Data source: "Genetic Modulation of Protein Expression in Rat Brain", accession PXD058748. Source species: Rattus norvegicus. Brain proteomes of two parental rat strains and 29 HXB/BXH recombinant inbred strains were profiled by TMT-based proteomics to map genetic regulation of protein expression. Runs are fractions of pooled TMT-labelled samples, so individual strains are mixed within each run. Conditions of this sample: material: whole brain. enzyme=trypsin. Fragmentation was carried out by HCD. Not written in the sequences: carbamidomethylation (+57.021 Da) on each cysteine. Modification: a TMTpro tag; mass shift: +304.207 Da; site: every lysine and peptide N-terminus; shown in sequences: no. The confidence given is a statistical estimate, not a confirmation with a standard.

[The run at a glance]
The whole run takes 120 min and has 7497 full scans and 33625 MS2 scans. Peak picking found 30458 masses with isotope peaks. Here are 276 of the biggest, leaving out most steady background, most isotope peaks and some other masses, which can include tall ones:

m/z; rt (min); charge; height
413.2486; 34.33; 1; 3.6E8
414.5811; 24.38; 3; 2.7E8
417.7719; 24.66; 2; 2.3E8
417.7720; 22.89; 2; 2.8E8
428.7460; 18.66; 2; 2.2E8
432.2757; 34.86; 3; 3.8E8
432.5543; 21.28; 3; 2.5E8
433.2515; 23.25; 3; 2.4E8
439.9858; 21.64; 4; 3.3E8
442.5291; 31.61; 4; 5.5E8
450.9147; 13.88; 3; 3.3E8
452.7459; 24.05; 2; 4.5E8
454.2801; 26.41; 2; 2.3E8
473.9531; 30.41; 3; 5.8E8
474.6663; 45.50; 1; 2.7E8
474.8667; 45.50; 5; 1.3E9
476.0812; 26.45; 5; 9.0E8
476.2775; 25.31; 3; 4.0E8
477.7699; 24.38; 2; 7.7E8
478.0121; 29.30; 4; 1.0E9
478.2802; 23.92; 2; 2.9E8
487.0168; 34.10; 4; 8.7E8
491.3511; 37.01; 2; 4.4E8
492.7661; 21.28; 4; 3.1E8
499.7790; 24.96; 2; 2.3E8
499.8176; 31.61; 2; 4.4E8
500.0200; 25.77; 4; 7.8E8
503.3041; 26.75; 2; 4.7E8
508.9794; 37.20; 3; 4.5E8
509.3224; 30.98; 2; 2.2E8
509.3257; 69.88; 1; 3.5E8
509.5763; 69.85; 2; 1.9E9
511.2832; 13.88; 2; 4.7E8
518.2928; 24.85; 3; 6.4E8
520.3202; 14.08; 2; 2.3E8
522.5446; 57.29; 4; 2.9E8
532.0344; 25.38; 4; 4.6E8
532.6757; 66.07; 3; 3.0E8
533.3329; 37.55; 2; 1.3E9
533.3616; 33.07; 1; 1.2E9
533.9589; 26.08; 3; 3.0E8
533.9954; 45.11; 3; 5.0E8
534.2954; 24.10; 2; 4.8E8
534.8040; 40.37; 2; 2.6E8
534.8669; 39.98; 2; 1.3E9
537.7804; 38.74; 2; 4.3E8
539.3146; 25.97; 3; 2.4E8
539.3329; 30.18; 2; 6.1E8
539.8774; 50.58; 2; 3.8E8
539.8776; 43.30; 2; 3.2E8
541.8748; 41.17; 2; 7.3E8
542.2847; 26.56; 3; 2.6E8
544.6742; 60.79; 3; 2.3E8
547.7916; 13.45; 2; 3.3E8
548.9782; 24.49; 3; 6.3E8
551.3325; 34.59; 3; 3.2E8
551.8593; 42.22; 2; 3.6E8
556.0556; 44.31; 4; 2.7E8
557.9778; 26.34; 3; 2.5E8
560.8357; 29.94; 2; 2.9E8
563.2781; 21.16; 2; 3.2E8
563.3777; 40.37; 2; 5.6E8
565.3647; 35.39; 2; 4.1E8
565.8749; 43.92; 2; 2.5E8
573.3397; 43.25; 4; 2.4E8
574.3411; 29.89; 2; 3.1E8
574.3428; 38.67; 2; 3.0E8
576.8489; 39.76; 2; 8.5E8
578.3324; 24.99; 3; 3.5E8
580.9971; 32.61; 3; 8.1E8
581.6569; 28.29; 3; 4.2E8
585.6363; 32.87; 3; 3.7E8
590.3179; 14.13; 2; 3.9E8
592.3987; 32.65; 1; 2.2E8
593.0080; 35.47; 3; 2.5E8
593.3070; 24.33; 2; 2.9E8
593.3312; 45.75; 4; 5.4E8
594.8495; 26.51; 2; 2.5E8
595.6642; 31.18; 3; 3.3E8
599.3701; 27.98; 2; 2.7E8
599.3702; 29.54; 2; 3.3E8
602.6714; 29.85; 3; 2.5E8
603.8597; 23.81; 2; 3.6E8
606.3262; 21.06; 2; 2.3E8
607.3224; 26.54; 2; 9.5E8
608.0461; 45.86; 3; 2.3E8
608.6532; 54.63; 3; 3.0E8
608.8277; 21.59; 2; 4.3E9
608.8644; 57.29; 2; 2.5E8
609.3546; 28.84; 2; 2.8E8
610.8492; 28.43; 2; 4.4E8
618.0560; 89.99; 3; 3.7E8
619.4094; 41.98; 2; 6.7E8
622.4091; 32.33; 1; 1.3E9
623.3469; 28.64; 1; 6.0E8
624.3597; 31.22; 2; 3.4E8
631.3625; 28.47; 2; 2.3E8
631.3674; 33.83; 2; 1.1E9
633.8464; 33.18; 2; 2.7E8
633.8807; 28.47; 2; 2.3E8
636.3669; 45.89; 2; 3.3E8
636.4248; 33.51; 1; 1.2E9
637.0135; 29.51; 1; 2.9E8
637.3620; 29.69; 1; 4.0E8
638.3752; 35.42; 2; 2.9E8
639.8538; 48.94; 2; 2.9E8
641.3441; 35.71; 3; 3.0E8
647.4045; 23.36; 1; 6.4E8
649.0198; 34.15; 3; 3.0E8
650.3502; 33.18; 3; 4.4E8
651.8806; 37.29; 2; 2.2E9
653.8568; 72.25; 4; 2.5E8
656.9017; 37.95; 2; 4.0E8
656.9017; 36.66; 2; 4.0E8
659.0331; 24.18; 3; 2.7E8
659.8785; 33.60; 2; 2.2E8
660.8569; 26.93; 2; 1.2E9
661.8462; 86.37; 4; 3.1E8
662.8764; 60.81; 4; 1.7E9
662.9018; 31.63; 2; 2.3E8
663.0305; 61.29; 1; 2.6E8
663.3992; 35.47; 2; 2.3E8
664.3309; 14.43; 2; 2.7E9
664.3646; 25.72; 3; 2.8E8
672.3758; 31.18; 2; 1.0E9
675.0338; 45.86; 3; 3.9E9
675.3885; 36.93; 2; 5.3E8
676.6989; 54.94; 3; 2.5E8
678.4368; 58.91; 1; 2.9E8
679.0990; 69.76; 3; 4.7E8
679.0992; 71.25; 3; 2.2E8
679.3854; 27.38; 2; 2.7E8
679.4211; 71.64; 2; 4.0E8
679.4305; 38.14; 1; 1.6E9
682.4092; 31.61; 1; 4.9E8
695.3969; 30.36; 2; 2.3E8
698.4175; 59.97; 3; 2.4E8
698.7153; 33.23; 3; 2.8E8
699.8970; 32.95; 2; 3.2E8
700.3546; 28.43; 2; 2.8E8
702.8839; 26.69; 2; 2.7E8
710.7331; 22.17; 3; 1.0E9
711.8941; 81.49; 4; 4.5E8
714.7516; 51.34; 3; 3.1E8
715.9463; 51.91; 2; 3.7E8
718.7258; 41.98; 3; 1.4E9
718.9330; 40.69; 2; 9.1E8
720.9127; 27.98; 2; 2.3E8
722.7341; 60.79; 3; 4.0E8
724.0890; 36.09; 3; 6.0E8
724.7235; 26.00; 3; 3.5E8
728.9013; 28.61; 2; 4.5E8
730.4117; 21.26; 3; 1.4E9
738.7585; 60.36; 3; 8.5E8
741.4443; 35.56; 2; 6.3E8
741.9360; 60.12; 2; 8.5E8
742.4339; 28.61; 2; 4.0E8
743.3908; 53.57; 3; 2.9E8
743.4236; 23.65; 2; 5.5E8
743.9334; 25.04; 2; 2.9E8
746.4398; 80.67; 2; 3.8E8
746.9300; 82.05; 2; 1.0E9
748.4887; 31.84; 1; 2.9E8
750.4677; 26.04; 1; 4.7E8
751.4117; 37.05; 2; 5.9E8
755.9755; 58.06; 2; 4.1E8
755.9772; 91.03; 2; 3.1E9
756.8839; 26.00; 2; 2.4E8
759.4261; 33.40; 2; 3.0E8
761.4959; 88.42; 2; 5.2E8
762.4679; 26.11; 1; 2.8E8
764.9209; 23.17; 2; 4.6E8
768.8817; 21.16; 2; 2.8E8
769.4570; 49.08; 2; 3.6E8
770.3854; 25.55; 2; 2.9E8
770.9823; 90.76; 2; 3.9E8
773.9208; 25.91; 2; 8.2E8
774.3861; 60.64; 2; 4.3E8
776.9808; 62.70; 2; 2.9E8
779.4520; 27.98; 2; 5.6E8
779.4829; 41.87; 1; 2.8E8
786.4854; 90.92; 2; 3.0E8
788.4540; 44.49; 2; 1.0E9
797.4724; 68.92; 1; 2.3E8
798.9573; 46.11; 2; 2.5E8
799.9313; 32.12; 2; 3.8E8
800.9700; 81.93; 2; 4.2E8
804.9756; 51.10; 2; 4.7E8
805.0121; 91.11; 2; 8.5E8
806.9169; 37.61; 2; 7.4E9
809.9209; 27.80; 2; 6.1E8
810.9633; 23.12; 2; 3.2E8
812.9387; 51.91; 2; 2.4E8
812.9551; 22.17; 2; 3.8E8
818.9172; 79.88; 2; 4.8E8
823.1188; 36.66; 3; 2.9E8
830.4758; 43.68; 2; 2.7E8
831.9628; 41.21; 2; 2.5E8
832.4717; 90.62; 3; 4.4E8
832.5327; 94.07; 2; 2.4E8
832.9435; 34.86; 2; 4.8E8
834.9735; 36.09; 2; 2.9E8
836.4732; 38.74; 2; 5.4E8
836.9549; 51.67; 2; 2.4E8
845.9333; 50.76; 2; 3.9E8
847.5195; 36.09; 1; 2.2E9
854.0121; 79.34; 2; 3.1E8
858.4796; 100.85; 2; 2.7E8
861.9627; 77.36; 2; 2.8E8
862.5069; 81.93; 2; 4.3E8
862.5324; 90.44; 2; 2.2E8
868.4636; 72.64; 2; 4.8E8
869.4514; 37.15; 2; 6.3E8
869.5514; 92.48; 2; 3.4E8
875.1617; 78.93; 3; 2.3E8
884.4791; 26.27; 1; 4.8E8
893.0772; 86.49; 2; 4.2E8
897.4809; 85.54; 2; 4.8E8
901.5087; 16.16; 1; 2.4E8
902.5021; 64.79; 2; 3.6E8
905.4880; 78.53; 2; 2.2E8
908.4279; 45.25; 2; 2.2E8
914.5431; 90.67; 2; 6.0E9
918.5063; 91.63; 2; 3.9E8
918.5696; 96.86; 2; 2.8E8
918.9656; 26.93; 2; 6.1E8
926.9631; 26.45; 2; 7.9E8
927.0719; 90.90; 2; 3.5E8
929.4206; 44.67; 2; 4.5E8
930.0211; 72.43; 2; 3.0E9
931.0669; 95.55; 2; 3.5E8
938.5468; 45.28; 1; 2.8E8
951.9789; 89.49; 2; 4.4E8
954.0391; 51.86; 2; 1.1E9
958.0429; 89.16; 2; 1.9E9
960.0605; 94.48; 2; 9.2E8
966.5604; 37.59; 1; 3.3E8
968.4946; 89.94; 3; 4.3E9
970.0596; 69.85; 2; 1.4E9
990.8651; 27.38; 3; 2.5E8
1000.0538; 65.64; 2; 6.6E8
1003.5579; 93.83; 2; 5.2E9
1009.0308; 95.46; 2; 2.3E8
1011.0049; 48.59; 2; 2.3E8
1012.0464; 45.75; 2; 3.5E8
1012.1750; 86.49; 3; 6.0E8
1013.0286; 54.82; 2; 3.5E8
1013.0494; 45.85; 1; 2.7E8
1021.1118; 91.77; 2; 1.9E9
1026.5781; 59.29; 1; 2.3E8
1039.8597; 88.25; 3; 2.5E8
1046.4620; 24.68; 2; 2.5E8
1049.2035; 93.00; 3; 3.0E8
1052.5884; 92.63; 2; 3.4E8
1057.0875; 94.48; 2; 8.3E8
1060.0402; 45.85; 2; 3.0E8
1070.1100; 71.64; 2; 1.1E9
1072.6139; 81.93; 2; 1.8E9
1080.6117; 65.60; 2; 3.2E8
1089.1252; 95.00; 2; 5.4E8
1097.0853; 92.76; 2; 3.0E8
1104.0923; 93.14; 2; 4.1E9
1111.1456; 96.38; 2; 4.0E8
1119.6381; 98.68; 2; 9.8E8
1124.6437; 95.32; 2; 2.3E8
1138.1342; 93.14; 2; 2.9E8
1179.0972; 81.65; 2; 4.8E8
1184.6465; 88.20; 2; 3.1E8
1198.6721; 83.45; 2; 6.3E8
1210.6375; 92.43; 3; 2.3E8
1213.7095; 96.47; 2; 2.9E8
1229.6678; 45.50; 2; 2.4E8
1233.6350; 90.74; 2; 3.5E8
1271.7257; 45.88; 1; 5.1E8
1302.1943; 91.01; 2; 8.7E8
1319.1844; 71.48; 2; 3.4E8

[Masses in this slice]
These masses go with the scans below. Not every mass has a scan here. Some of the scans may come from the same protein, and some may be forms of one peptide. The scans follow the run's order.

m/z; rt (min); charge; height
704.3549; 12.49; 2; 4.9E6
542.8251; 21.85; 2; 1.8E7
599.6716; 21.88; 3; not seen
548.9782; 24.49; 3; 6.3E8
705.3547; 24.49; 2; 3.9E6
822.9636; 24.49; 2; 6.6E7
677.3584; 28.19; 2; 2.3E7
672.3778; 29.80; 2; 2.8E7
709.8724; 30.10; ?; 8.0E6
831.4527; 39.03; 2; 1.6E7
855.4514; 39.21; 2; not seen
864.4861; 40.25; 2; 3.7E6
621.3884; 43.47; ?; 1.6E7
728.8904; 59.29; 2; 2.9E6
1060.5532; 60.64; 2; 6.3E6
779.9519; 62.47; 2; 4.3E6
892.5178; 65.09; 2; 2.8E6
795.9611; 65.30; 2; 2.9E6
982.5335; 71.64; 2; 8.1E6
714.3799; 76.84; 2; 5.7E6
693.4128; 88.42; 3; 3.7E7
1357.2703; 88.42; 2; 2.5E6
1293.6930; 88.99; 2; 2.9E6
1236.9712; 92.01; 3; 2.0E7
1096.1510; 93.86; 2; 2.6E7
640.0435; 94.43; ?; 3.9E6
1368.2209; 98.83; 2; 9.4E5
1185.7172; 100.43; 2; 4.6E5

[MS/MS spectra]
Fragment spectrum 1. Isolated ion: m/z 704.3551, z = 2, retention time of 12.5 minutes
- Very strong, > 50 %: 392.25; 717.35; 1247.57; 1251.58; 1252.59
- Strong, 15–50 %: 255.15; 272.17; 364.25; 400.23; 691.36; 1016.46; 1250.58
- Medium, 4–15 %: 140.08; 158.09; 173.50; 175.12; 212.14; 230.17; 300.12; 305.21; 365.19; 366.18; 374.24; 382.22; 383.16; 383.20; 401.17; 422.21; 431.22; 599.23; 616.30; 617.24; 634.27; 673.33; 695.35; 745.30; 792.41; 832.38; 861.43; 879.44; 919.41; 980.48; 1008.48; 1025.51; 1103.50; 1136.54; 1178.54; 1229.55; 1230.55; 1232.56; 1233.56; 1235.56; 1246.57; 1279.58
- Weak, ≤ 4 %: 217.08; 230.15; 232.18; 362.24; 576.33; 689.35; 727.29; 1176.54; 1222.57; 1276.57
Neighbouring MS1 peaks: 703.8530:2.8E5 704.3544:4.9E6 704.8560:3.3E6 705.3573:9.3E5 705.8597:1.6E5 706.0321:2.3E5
Best hit: SPSDTSEQPR
Estimated probability: 0.99
Source protein: Phosphatidylinositol 4-phosphate 5-kinase type-1 gamma (Pip5k1c, Q5I6B8)
Peak labels: y1-NH3 at 158.09, y1 at 175.12, internal-DT at 217.08, y2-NH3 at 255.15, y2 at 272.17, internal-PSD at 300.12, whole tag at 305.21, a1 at 364.25, y3-H2O at 382.22, y3-NH3 at 383.20, b1 at 392.25, y3 at 400.23, internal-PSDT at 401.17, b3 at 576.33, y5 at 616.30, internal-PSDTSE at 617.24, b4 at 691.36, precursor-H2O²⁺ at 695.35, y6 at 717.35, b5 at 792.41, y7 at 832.38, b6-H2O at 861.43, b6 at 879.44, y8 at 919.41, a7 at 980.48, b7 at 1008.48, y9 at 1016.46, b8 at 1136.54

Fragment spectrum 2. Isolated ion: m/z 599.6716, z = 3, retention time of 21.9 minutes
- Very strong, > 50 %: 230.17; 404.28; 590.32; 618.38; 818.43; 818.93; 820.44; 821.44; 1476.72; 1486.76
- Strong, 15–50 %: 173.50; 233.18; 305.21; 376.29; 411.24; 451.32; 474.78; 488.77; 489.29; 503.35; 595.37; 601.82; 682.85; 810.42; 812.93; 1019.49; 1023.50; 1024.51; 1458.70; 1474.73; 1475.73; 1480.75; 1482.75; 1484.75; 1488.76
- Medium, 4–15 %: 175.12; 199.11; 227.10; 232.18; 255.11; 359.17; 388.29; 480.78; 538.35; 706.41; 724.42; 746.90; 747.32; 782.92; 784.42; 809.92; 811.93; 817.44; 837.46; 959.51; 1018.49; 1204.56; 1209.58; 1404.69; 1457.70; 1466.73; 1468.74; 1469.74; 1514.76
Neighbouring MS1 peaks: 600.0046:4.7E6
Best hit: VVDSDRPEGSK
Estimated probability: 0.99
Source protein: Cadherin-13 (Cdh13, F1M7X3)
Peak labels: whole tag at 305.21, internal-SDR at 359.17, a1 at 376.29, b1 at 404.28, y5²⁺ at 411.24, y1 at 451.32, y6-NH3²⁺ at 480.78, b6²⁺ at 488.77, y6²⁺ at 489.29, b2 at 503.35, y2 at 538.35, y8²⁺ at 590.32, y3 at 595.37, b8²⁺ at 601.82, b3 at 618.38, y4-H2O at 706.41, y4 at 724.42, b5 at 820.44, b5 M+1 at 821.44, b6-NH3 at 959.51

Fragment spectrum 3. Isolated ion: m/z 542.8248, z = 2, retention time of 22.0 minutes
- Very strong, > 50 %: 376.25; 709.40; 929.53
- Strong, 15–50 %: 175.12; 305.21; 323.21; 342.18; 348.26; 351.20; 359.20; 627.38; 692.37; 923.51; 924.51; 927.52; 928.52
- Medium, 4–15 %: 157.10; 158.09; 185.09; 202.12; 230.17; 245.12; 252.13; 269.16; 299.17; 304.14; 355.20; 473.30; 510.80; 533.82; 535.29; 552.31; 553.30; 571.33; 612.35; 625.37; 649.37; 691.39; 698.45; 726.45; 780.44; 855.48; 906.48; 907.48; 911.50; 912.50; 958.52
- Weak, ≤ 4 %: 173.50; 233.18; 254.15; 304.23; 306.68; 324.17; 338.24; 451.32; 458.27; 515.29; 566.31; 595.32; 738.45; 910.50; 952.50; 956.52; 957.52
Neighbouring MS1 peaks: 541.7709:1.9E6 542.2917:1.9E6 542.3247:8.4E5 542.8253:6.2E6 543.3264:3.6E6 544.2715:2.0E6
Best hit: APPGVPSR
Estimated probability: 0.99
Source protein: Dynamin-1 (Dnm1, P21575)
Peak labels: internal-GV at 157.10, y1-NH3 at 158.09, y1 at 175.12, internal-PS at 185.09, y2-NH3 at 245.12, internal-PPG at 252.13, internal-PGV at 254.15, whole tag at 305.21, y6²⁺ at 306.68, y3-NH3 at 342.18, a1 at 348.26, internal-PPGV at 351.20, y7²⁺ at 355.20, y3 at 359.20, b1 at 376.25, y4 at 458.27, b2 at 473.30, y5 at 515.29, precursor-H2O²⁺ at 533.82, internal-PPGVPS at 535.29, y6-NH3 at 595.32, y6 at 612.35, b4 at 627.38, y7-H2O at 691.39, y7-NH3 at 692.37, a5 at 698.45, y7 at 709.40, b5 at 726.45

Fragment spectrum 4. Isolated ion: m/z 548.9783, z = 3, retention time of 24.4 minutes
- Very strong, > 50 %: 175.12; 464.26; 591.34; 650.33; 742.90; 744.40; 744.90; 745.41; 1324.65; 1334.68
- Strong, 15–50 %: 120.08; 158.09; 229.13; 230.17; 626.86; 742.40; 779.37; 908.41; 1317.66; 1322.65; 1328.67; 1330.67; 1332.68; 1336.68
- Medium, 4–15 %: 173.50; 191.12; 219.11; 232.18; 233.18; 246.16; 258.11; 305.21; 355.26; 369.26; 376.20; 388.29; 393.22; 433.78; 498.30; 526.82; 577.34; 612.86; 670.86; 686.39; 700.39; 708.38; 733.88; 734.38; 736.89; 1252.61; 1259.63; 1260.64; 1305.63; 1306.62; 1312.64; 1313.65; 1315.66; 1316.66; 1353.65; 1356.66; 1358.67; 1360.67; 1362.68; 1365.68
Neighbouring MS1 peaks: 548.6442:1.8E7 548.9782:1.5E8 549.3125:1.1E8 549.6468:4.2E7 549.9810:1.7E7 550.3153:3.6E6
Best hit: KEEGEAFAR
Estimated probability: 0.99
Source protein: Ras-related protein Rab-2A (Rab2a, P05712)
Peak labels: immonium F at 120.08, y1-NH3 at 158.09, y1 at 175.12, y2-NH3 at 229.13, y2 at 246.16, internal-GEA at 258.11, whole tag at 305.21, b1²⁺ at 369.26, y3-NH3 at 376.20, y3 at 393.22, b2²⁺ at 433.78, y4 at 464.26, b3²⁺ at 498.30, b4²⁺ at 526.82, b5²⁺ at 591.34, b6²⁺ at 626.86, y6 at 650.33, b7²⁺ at 700.39, y7 at 779.37, y8 at 908.41

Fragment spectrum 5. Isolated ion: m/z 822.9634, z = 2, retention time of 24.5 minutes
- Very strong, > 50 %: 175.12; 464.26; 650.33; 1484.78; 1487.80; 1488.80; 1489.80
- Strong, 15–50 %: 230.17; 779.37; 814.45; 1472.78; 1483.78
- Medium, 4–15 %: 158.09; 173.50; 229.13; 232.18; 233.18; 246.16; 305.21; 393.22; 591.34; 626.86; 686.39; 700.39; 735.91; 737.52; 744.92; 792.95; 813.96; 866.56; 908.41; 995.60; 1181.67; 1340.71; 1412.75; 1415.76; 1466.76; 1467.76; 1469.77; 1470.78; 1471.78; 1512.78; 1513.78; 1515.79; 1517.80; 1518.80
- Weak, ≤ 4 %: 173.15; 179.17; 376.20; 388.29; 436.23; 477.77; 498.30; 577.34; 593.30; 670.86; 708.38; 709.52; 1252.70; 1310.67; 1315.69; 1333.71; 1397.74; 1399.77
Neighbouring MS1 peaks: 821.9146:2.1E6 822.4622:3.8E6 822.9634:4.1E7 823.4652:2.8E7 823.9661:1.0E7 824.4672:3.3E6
Same neutral mass as scan 4, at another charge and at about the same time. Recurring here: that scan's b7²⁺, y1, y2, y3, y4, y6, y7 and y8.
Best hit: KEEGEAFAR
Estimated probability: 0.99
Source protein: Ras-related protein Rab-2A (Rab2a, P05712)
Peak labels: y1-NH3 at 158.09, y1 at 175.12, y2-NH3 at 229.13, y2 at 246.16, whole tag at 305.21, y3-NH3 at 376.20, y3 at 393.22, y4 at 464.26, b5²⁺ at 591.34, y5 at 593.30, b6²⁺ at 626.86, y6 at 650.33, b7²⁺ at 700.39, a1 at 709.52, b8²⁺ at 735.91, b1 at 737.52, y7 at 779.37, precursor-H2O²⁺ at 813.96, precursor-NH3²⁺ at 814.45, b2 at 866.56, y8 at 908.41, b3 at 995.60, b5 at 1181.67, b6 at 1252.70, b7 at 1399.77

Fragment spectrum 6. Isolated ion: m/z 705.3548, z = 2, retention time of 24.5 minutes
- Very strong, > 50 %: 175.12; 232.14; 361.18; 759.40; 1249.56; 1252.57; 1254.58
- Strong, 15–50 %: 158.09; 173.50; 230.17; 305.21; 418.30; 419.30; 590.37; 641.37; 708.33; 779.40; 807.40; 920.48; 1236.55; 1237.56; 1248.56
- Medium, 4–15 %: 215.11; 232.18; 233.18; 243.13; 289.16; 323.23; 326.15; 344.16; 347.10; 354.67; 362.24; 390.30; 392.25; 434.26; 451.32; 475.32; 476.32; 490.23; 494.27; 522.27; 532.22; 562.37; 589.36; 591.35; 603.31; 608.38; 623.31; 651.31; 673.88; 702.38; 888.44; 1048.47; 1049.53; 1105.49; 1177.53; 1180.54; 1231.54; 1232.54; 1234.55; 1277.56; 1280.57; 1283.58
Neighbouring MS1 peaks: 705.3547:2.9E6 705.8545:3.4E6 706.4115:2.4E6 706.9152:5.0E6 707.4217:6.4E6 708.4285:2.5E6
Best hit: GCEGVLEEGR
Estimated probability: 0.99
Source protein: Adhesion G protein-coupled receptor B1 (Adgrb1, C0HL12)
Peak labels: y1-NH3 at 158.09, y1 at 175.12, y2-NH3 at 215.11, y2 at 232.14, internal-LE at 243.13, whole tag at 305.21, y3-NH3 at 344.16, internal-CEG at 347.10, y3 at 361.18, b1 at 362.24, y4 at 490.23, a2 at 494.27, b2 at 522.27, y5 at 603.31, a3 at 623.31, b3 at 651.31, y6 at 702.38, b4 at 708.33, y7 at 759.40, a5 at 779.40, b5 at 807.40, y8 at 888.44, b6 at 920.48, y9 at 1048.47, b7 at 1049.53

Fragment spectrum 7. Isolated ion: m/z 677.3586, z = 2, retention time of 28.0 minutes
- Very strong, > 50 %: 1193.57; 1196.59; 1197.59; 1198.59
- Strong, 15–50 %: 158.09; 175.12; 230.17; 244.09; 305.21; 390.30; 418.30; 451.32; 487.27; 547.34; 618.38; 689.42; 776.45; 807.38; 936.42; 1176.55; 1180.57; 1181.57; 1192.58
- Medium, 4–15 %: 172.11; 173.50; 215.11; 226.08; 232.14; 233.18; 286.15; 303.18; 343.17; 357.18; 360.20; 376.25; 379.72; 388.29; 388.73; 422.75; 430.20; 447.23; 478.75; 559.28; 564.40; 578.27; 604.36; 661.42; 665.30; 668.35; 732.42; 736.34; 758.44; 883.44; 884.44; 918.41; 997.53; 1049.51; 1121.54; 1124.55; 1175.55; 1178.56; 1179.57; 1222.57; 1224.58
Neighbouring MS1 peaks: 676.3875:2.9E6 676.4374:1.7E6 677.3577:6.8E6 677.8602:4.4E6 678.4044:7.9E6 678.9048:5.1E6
Best hit: IEAASMSGAGR
Estimated probability: 0.99
Source protein: Prolow-density lipoprotein receptor-related protein 1 (Lrp1, G3V928)
Peak labels: y1-NH3 at 158.09, y1 at 175.12, y2-NH3 at 215.11, y2 at 232.14, y3-NH3 at 286.15, y3 at 303.18, whole tag at 305.21, y4-NH3 at 343.17, y4 at 360.20, a1 at 390.30, b1 at 418.30, y5-NH3 at 430.20, y5 at 447.23, b2 at 547.34, y6 at 578.27, b3 at 618.38, a4 at 661.42, y7 at 665.30, precursor-H2O²⁺ at 668.35, b4 at 689.42, y8 at 736.34, b5-H2O at 758.44, b5 at 776.45, y9 at 807.38, y10-H2O at 918.41, y10 at 936.42

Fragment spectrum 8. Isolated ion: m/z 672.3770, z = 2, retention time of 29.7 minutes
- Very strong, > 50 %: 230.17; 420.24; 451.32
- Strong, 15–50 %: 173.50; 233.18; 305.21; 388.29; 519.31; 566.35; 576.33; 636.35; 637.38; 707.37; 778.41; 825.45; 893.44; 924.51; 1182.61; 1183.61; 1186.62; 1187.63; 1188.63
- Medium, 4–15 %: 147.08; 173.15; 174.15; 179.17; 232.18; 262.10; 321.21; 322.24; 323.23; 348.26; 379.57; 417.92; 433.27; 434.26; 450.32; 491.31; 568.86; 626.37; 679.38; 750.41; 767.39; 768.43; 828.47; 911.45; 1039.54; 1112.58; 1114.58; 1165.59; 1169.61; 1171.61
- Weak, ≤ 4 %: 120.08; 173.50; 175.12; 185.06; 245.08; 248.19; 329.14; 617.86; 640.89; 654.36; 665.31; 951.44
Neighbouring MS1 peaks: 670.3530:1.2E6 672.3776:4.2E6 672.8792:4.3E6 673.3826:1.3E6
Best hit: DVGMADK
Estimated probability: 0.99
Source protein: Dynactin subunit 4 (Dctn4, Q9QUR2)
Peak labels: whole tag at 305.21, b1 at 420.24, y1 at 451.32, a2 at 491.31, b2 at 519.31, y2 at 566.35, b3 at 576.33, y3 at 637.38, a4 at 679.38, b4 at 707.37, y4-H2O at 750.41, y4 at 768.43, b5 at 778.41, y5 at 825.45, b6 at 893.44, y6 at 924.51

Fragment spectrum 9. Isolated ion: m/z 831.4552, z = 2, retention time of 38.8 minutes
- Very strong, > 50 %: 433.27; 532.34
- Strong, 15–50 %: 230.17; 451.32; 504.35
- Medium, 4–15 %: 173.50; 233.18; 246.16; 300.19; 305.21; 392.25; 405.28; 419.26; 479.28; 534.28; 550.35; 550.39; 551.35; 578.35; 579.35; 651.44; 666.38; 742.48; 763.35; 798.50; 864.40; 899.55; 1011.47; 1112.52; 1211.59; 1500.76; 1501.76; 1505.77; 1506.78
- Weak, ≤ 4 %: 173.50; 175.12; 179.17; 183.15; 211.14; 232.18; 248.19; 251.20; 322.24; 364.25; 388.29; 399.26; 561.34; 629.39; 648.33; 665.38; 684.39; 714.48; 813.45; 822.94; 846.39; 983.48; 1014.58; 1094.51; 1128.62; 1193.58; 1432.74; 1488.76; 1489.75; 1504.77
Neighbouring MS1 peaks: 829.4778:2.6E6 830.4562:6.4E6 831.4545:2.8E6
Best hit: NDNDTFTVK
Estimated probability: 0.99
Source protein: Filamin-C (Flnc, D3ZHA0)
Peak labels: whole tag at 305.21, b1 at 419.26, y1 at 451.32, b2 at 534.28, y2 at 550.39, b3 at 648.33, y3 at 651.44, b4 at 763.35, y4 at 798.50, precursor-NH3²⁺ at 822.94, b5-H2O at 846.39, b5 at 864.40, y5 at 899.55, a6 at 983.48, b6 at 1011.47, y6 at 1014.58, b7-H2O at 1094.51, b7 at 1112.52, y7 at 1128.62, b8-H2O at 1193.58, b8 at 1211.59

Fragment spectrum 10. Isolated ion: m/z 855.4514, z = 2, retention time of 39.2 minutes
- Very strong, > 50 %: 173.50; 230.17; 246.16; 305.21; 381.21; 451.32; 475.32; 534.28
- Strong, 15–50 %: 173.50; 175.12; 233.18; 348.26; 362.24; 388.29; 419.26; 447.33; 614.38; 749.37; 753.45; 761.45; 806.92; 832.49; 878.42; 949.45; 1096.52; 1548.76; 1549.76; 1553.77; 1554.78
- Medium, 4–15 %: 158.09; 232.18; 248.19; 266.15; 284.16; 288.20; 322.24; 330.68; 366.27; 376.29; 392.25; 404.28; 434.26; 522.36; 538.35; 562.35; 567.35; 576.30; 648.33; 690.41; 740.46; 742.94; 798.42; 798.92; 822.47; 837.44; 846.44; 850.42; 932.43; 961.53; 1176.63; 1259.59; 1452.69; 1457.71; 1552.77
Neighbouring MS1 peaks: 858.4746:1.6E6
Best hit: NDNTEAFYK
Estimated probability: 0.99
Source protein: DnaJ homolog subfamily C member 3 (Dnajc3, Q9R0T3)
Peak labels: whole tag at 305.21, b1 at 419.26, y1 at 451.32, b2 at 534.28, y2 at 614.38, b3 at 648.33, b4 at 749.37, y3 at 761.45, y4 at 832.49, precursor-H2O²⁺ at 846.44, a5 at 850.42, b5 at 878.42, b6-NH3 at 932.43, b6 at 949.45, y5 at 961.53, b7 at 1096.52, y7 at 1176.63, b8 at 1259.59

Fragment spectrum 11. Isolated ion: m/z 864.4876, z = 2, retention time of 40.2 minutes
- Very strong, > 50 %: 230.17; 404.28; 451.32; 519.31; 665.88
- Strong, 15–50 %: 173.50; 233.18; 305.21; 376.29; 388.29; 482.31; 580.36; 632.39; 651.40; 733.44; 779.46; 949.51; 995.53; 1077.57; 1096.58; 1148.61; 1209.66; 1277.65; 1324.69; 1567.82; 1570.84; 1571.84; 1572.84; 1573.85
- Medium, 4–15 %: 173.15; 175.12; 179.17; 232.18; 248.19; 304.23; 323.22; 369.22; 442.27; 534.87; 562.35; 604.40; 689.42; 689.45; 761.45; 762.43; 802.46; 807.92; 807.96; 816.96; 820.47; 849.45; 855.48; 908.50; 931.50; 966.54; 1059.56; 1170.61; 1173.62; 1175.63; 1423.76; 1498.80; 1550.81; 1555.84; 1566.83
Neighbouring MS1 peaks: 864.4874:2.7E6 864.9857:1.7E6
Best hit: VDLTSEQAEK
Estimated probability: 0.99
Source protein: Family with sequence similarity 98, member B (Fam98b, D4AE02)
Peak labels: whole tag at 305.21, a1 at 376.29, b1 at 404.28, y1 at 451.32, b2 at 519.31, y2-H2O at 562.35, y2 at 580.36, a3 at 604.40, b3 at 632.39, y3 at 651.40, b4 at 733.44, y4-H2O at 761.45, y4-NH3 at 762.43, y4 at 779.46, b5-H2O at 802.46, b5 at 820.47, precursor-H2O²⁺ at 855.48, y5 at 908.50, b6-H2O at 931.50, b6 at 949.51, y6 at 995.53, b7-H2O at 1059.56, b7 at 1077.57, y7 at 1096.58, b8 at 1148.61, y8 at 1209.66, b9 at 1277.65, y9 at 1324.69

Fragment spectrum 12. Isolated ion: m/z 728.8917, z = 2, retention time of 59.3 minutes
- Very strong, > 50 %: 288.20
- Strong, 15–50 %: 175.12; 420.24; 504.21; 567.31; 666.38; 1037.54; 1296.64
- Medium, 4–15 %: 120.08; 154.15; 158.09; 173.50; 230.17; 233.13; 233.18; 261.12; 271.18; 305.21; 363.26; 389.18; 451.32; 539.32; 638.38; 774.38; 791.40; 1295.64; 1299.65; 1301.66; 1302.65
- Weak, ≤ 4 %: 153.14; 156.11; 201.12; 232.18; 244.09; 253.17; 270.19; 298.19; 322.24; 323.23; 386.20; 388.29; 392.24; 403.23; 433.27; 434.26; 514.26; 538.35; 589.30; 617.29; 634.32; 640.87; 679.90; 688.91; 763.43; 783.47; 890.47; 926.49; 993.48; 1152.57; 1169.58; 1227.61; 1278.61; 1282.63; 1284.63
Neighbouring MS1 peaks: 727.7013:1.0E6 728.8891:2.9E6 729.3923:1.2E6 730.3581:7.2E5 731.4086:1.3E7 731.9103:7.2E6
Best hit: DFVPYQDIR
Estimated probability: 0.99
Source protein: Peptidyl-prolyl cis-trans isomerase (Ppil4, D4AEG3)
Peak labels: immonium F at 120.08, y1-NH3 at 158.09, y1 at 175.12, internal-PY-CO at 233.13, internal-QD at 244.09, internal-PY at 261.12, y2-H2O at 270.19, y2-NH3 at 271.18, y2 at 288.20, whole tag at 305.21, y3-NH3 at 386.20, internal-PYQ at 389.18, y3 at 403.23, b1 at 420.24, internal-PYQD at 504.21, y4-NH3 at 514.26, a2 at 539.32, b2 at 567.31, internal-PYQDI at 617.29, a3 at 638.38, b3 at 666.38, b4 at 763.43, y6-NH3 at 774.38, y6 at 791.40, y7 at 890.47, b5 at 926.49, y8 at 1037.54, b7 at 1169.58

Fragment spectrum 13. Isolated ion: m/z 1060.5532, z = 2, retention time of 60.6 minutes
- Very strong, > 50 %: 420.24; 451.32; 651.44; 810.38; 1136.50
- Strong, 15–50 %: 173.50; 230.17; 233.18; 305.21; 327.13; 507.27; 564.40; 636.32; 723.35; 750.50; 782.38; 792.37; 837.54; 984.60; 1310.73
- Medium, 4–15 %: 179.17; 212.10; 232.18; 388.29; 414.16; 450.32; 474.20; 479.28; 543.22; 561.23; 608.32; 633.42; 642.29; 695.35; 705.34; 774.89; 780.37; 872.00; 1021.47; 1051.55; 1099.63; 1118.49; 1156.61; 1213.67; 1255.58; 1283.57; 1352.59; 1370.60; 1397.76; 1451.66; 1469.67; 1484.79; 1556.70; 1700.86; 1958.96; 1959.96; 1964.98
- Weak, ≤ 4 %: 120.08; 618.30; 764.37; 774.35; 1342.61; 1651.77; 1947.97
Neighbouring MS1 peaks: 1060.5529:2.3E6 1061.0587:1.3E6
Best hit: DSESSPNDFSVSLK
Estimated probability: 0.99
Source protein: Cytoplasmic protein (Nck1, A0A9K3Y859)
Peak labels: immonium F at 120.08, internal-PN at 212.10, whole tag at 305.21, internal-PND at 327.13, internal-SPND at 414.16, b1 at 420.24, y1 at 451.32, internal-PNDF at 474.20, a2 at 479.28, b2 at 507.27, internal-PNDFS at 561.23, y2 at 564.40, a3 at 608.32, b3-H2O at 618.30, y3-H2O at 633.42, b3 at 636.32, y3 at 651.44, a4 at 695.35, b4-H2O at 705.34, b4 at 723.35, y4 at 750.50, a5 at 782.38, b5-H2O at 792.37, b5 at 810.38, y5 at 837.54, y6 at 984.60, b7 at 1021.47, precursor-H2O²⁺ at 1051.55, y7 at 1099.63, b8-H2O at 1118.49, b8 at 1136.50, y8 at 1213.67, a9 at 1255.58, b9 at 1283.57, y9 at 1310.73, a10 at 1342.61, b10-H2O at 1352.59, b10 at 1370.60, y10 at 1397.76, b11-H2O at 1451.66, b11 at 1469.67, y11 at 1484.79, b12 at 1556.70, b13-H2O at 1651.77, y13 at 1700.86

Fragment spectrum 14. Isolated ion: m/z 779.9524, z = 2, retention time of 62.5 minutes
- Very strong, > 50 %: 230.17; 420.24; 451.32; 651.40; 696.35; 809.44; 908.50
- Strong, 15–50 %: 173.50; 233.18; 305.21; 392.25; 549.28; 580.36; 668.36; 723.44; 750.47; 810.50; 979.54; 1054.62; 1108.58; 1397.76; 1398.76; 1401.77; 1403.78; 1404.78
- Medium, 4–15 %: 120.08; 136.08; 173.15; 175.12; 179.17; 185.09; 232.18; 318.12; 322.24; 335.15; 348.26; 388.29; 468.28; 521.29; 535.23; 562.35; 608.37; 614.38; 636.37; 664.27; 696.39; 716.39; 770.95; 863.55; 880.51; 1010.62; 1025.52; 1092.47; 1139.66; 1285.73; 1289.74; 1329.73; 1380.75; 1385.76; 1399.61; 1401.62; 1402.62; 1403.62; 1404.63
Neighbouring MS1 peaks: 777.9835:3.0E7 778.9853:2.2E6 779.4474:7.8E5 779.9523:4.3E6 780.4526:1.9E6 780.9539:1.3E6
Best hit: DEFLVAEK
Estimated probability: 0.99
Source protein: Tubulin gamma complex component 3 (Tubgcp3, A0A8I6GLP6)
Peak labels: immonium F at 120.08, whole tag at 305.21, a1 at 392.25, b1 at 420.24, y1 at 451.32, a2 at 521.29, b2 at 549.28, y2-H2O at 562.35, y2 at 580.36, y3 at 651.40, a3 at 668.36, b3 at 696.35, y4 at 750.47, precursor-H2O²⁺ at 770.95, b4 at 809.44, y5 at 863.55, a5 at 880.51, b5 at 908.50, b6 at 979.54, y6 at 1010.62, b7 at 1108.58, y7 at 1139.66

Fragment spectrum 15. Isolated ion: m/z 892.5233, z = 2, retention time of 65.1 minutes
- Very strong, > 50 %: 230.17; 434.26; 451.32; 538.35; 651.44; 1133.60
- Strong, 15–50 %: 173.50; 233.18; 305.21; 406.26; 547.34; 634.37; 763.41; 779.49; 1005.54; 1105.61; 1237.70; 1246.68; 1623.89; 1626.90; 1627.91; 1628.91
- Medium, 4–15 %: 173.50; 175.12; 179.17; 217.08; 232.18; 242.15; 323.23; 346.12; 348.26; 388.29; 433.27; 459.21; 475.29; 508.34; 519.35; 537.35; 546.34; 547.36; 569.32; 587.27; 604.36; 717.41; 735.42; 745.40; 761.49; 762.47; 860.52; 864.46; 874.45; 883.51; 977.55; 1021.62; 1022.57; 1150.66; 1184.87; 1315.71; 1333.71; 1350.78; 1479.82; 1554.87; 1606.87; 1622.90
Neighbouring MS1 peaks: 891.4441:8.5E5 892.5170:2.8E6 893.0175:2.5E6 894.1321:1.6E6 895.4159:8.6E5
Best hit: EISEELQISK
Estimated probability: 0.90
Source protein: RCG25289 (Epm2aip1, A6I3J2)
Peak labels: internal-SE at 217.08, internal-LQ at 242.15, whole tag at 305.21, internal-SEE at 346.12, a1 at 406.26, b1 at 434.26, y1 at 451.32, internal-ISEE at 459.21, a2 at 519.35, y2 at 538.35, b2 at 547.34, b3 at 634.37, y3 at 651.44, a4 at 735.42, b4-H2O at 745.40, y4-H2O at 761.49, y4-NH3 at 762.47, b4 at 763.41, y4 at 779.49, b5-H2O at 874.45, precursor-H2O²⁺ at 883.51, a6 at 977.55, b6 at 1005.54, y6 at 1021.62, a7 at 1105.61, b7 at 1133.60, y7 at 1150.66, y8 at 1237.70, b8 at 1246.68, b9-H2O at 1315.71, b9 at 1333.71, y9 at 1350.78

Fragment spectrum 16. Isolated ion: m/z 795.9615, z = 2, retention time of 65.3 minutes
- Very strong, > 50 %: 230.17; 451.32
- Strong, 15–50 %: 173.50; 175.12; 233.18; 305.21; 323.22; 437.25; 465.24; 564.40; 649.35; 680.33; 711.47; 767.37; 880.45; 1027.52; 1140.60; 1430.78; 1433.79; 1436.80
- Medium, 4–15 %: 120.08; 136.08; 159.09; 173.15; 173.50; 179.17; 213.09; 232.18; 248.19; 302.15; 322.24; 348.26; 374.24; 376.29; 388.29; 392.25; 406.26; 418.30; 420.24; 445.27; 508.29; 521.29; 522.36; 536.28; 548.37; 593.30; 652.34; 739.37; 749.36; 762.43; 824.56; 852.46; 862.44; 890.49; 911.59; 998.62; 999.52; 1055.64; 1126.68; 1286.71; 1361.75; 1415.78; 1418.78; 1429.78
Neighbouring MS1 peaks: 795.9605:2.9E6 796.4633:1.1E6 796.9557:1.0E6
Best hit: CAGSSLFLK
Estimated probability: 0.99
Source protein: ATP-binding cassette, subfamily A (ABC1), member 8a (Abca8a, D3ZCF8)
Peak labels: immonium F at 120.08, whole tag at 305.21, a1 at 437.25, y1 at 451.32, b1 at 465.24, a2 at 508.29, b2 at 536.28, y2 at 564.40, b3 at 593.30, a4 at 652.34, b4 at 680.33, y3 at 711.47, a5 at 739.37, b5-H2O at 749.36, b5 at 767.37, y4 at 824.56, a6 at 852.46, b6-H2O at 862.44, b6 at 880.45, y5 at 911.59, y6 at 998.62, a7 at 999.52, b7 at 1027.52, y7 at 1055.64, y8 at 1126.68, b8 at 1140.60

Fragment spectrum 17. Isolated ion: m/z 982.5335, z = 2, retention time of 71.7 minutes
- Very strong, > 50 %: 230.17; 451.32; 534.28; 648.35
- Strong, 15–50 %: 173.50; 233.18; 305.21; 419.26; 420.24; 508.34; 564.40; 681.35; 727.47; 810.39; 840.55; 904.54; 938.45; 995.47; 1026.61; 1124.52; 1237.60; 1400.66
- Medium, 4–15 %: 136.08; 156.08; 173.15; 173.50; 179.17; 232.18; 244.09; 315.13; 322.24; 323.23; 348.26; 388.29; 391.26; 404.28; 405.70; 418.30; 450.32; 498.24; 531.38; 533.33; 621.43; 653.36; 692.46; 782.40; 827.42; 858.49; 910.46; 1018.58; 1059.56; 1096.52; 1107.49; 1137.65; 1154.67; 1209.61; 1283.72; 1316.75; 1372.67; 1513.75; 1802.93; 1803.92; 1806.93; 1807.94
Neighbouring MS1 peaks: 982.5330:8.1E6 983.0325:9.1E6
Best hit: NDFEQGELYLK
Estimated probability: 0.99
Source protein: Serine beta-lactamase-like protein LACTB, mitochondrial (Lactb, D3ZFJ6)
Peak labels: immonium Y at 136.08, whole tag at 305.21, internal-EQG at 315.13, a1 at 391.26, b1 at 419.26, y1 at 451.32, b2 at 534.28, y2 at 564.40, a3 at 653.36, b3 at 681.35, y3 at 727.47, a4 at 782.40, b4 at 810.39, y4 at 840.55, a5 at 910.46, b5 at 938.45, b6 at 995.47, y6 at 1026.61, a7 at 1096.52, b7-NH3 at 1107.49, b7 at 1124.52, y7-NH3 at 1137.65, y7 at 1154.67, a8 at 1209.61, b8 at 1237.60, y8 at 1283.72, a9 at 1372.67, b9 at 1400.66, b10 at 1513.75

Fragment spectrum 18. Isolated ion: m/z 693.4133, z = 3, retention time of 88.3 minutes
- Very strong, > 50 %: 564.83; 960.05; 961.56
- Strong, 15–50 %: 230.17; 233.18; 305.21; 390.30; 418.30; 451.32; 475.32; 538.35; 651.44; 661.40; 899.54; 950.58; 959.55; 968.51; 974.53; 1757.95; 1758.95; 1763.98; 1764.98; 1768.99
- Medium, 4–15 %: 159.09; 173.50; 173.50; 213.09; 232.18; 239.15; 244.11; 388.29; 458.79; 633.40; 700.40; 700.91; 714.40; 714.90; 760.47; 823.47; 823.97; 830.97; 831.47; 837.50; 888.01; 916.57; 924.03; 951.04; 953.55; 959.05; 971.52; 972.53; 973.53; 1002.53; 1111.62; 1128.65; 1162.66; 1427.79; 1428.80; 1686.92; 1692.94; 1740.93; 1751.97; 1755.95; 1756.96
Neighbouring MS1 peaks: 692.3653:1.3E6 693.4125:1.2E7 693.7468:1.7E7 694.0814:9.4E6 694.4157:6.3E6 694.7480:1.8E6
Best hit: LGWVRPDLGELSK
Estimated probability: 0.99
Source protein: NADH dehydrogenase [ubiquinone] 1 alpha subcomplex subunit 8 (Ndufa8, F7EXQ7)
Peak labels: immonium W at 159.09, whole tag at 305.21, a1 at 390.30, b1 at 418.30, y1 at 451.32, b5²⁺ at 458.79, b2 at 475.32, y2 at 538.35, b7²⁺ at 564.83, a3 at 633.40, y3 at 651.44, b3 at 661.40, y10-NH3²⁺ at 700.91, b10²⁺ at 714.40, b10²⁺ M+1 at 714.90, b4 at 760.47, y12²⁺ at 830.97, y12²⁺ M+1 at 831.47, y5 at 837.50, b5-NH3 at 899.54, b5 at 916.57, y6 at 950.58, b7-NH3 at 1111.62, b7 at 1128.65, y8 at 1162.66, b10 at 1427.79, b10 M+1 at 1428.80

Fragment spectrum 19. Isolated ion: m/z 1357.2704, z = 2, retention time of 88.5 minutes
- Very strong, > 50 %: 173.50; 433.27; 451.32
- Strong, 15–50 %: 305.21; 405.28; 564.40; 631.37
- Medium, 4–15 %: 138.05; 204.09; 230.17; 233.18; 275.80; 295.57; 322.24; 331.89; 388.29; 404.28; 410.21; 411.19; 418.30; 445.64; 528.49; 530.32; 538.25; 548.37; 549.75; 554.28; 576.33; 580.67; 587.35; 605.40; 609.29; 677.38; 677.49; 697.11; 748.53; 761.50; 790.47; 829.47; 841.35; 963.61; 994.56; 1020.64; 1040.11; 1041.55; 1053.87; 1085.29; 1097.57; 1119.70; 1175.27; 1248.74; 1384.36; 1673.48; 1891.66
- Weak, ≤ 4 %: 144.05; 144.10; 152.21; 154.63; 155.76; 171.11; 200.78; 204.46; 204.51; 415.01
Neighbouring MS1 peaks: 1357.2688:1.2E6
Best hit: QPTPTPDPVEVEVGNTALLK
Estimated probability: 0.99
Source protein: Cell surface glycoprotein MUC18 (Mcam, Q9EPF2)
Peak labels: whole tag at 305.21, a1 at 405.28, internal-PTPD at 411.19, b1 at 433.27, y1 at 451.32, b2 at 530.32, internal-PDPVE at 538.25, internal-PVEVE at 554.28, y2 at 564.40, internal-PTPTPD at 609.29, b3 at 631.37, y3 at 677.49, y4 at 748.53, b5 at 829.47, y6 at 963.61, y7 at 1020.64, b7 at 1041.55, y8 at 1119.70, y9 at 1248.74

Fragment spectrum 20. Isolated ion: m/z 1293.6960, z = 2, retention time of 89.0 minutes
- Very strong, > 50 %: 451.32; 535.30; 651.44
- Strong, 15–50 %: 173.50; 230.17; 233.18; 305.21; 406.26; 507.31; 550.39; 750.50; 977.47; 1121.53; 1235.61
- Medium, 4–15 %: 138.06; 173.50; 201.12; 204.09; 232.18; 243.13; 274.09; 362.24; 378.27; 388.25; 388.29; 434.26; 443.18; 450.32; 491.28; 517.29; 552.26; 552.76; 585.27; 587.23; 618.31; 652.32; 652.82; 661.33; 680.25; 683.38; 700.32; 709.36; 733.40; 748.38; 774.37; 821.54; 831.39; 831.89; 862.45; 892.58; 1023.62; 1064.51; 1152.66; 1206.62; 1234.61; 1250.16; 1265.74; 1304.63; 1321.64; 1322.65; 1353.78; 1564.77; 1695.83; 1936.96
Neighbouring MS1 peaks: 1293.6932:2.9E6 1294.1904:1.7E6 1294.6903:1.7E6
Best hit: TEPTEDSGISLEMAAVTVK
Estimated probability: 0.99
Source protein: General transcription factor II-I (Gtf2i, Q5U2Y1)
Peak labels: internal-IS at 201.12, internal-LE at 243.13, whole tag at 305.21, a1 at 378.27, b1 at 406.26, internal-PTED at 443.18, y1 at 451.32, a2 at 507.31, b2-H2O at 517.29, b2 at 535.30, y2 at 550.39, internal-PTEDSG at 587.23, y3 at 651.44, b4 at 733.40, y4 at 750.50, y5 at 821.54, b5 at 862.45, y6 at 892.58, b6 at 977.47, y7 at 1023.62, b7 at 1064.51, b8 at 1121.53, y8 at 1152.66, a9 at 1206.62, b9 at 1234.61, y9 at 1265.74, b10 at 1321.64

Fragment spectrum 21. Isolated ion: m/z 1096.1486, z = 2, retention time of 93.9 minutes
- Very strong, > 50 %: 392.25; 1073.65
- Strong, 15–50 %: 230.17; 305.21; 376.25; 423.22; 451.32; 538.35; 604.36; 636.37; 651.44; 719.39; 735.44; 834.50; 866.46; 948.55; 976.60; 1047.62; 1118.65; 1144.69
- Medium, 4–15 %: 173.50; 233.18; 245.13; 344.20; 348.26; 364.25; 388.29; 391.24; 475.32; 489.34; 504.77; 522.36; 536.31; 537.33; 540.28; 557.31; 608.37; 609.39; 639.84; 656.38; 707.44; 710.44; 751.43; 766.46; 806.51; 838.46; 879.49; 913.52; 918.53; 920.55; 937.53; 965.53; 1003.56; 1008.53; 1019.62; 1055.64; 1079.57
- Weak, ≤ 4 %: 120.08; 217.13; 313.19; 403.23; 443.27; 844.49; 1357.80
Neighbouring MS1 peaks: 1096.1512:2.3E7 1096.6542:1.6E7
Best hit: SPFVVNVAPPLDLSK
Estimated probability: 0.99
Source protein: Filamin-C (Flnc, D3ZHA0)
Peak labels: immonium F at 120.08, internal-PF-CO at 217.13, internal-PF at 245.13, whole tag at 305.21, internal-VVN at 313.19, internal-PFV at 344.20, a1 at 364.25, b1 at 392.25, internal-PPLD at 423.22, internal-PFVV at 443.27, y1 at 451.32, internal-PPLDL at 536.31, y7²⁺ at 537.33, y2 at 538.35, internal-PFVVN at 557.31, a3 at 608.37, b3 at 636.37, y3 at 651.44, internal-PFVVNV at 656.38, a4 at 707.44, b4 at 735.44, y4 at 766.46, a5 at 806.51, b5 at 834.50, a6 at 920.55, b6 at 948.55, y6 at 976.60, a7 at 1019.62, b7 at 1047.62, y7-H2O at 1055.64, y7 at 1073.65, b8 at 1118.65, y8 at 1144.69, y10 at 1357.80

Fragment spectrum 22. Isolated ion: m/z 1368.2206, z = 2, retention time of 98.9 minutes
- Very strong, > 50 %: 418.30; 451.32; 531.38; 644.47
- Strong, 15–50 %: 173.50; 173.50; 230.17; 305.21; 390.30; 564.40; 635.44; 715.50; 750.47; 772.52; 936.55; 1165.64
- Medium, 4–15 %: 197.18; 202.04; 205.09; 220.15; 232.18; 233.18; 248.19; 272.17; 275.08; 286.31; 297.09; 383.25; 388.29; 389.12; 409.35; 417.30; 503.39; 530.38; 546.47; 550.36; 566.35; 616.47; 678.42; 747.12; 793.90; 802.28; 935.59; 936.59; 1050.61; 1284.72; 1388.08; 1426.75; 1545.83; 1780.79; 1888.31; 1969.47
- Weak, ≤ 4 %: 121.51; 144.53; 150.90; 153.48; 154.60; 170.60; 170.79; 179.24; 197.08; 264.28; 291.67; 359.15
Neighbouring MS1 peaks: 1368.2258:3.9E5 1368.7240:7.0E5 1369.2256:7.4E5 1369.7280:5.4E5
Best hit: LLLAGYDDFNCNVWDALK
Estimated probability: 0.99
Source protein: Guanine nucleotide-binding protein G(I)/G(S)/G(T) subunit beta-1 (Gnb1, P54311)
Peak labels: internal-NC at 275.08, whole tag at 305.21, internal-NCN at 389.12, a1 at 390.30, b1 at 418.30, y1 at 451.32, a2 at 503.39, b2 at 531.38, y2 at 564.40, a3 at 616.47, y3 at 635.44, b3 at 644.47, b4 at 715.50, y4 at 750.47, b5 at 772.52, b6 at 935.59, y5 at 936.55, b6 M+1 at 936.59, b7 at 1050.61, b8 at 1165.64, b10 at 1426.75

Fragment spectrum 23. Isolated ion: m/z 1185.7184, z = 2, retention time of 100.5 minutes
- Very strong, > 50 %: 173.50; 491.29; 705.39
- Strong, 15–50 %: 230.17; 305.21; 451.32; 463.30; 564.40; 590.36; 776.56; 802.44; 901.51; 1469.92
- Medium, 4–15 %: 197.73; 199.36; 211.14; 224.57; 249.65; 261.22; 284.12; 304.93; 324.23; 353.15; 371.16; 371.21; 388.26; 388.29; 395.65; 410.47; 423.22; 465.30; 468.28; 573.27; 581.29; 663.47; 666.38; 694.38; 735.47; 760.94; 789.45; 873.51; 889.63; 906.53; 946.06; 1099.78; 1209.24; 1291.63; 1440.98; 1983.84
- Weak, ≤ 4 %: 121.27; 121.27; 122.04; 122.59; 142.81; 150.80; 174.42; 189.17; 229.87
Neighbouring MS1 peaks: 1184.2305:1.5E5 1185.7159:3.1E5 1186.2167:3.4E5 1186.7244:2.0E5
Best hit: WVDPVPEGSPLLLVLK
Estimated probability: 0.99
Source protein: Phosphatidylinositol-4-phosphate 5-kinase-like 1 (Pip5kl1, M0RBR8)
Peak labels: internal-PL at 211.14, internal-PEG at 284.12, whole tag at 305.21, internal-PLL at 324.23, internal-PEGS at 371.16, internal-PVPE at 423.22, y1 at 451.32, a1 at 463.30, b1 at 491.29, y2 at 564.40, internal-PEGSPL at 581.29, b2 at 590.36, y3 at 663.47, b3 at 705.39, y11²⁺ at 735.47, y4 at 776.56, b4 at 802.44, a5 at 873.51, y5 at 889.63, b5 at 901.51, y7 at 1099.78, y11 at 1469.92

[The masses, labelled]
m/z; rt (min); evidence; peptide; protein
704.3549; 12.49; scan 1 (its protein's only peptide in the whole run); SPSDTSEQPR; Pip5k1c (rests on one peptide)
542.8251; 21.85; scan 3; APPGVPSR; Dnm1
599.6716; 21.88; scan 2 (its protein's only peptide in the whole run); VVDSDRPEGSK; Cdh13 (rests on one peptide)
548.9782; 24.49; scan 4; KEEGEAFAR; Rab2a
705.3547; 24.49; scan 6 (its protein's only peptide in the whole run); GCEGVLEEGR; Adgrb1 (rests on one peptide)
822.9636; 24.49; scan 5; KEEGEAFAR; Rab2a
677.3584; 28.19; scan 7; IEAASMSGAGR; Lrp1
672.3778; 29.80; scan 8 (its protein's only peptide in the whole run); DVGMADK; Dctn4 (rests on one peptide)
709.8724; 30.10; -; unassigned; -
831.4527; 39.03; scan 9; NDNDTFTVK; Flnc
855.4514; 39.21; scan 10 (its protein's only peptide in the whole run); NDNTEAFYK; Dnajc3 (rests on one peptide)
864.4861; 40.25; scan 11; VDLTSEQAEK; Fam98b
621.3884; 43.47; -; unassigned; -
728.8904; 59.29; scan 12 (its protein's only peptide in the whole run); DFVPYQDIR; Ppil4 (rests on one peptide)
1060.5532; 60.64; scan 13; DSESSPNDFSVSLK; Nck1
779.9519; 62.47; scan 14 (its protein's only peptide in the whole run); DEFLVAEK; Tubgcp3 (rests on one peptide)
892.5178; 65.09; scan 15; EISEELQISK; Epm2aip1
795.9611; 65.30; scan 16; CAGSSLFLK; Abca8a
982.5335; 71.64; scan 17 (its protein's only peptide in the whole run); NDFEQGELYLK; Lactb (rests on one peptide)
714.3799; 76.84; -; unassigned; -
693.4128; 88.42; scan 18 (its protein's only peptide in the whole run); LGWVRPDLGELSK; Ndufa8 (rests on one peptide)
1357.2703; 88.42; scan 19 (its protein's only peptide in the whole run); QPTPTPDPVEVEVGNTALLK; Mcam (rests on one peptide)
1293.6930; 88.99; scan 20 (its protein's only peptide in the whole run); TEPTEDSGISLEMAAVTVK; Gtf2i (rests on one peptide)
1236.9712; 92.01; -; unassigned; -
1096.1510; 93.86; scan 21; SPFVVNVAPPLDLSK; Flnc
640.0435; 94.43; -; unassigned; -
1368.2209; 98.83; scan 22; LLLAGYDDFNCNVWDALK; Gnb1
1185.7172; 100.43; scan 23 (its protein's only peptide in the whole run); WVDPVPEGSPLLLVLK; Pip5kl1 (rests on one peptide)

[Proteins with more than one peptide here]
- Scans 9 and 21: 2 peptides of Filamin-C (Flnc, D3ZHA0). These scans cover residues 825-833 and 955-969 of its 2726 residues.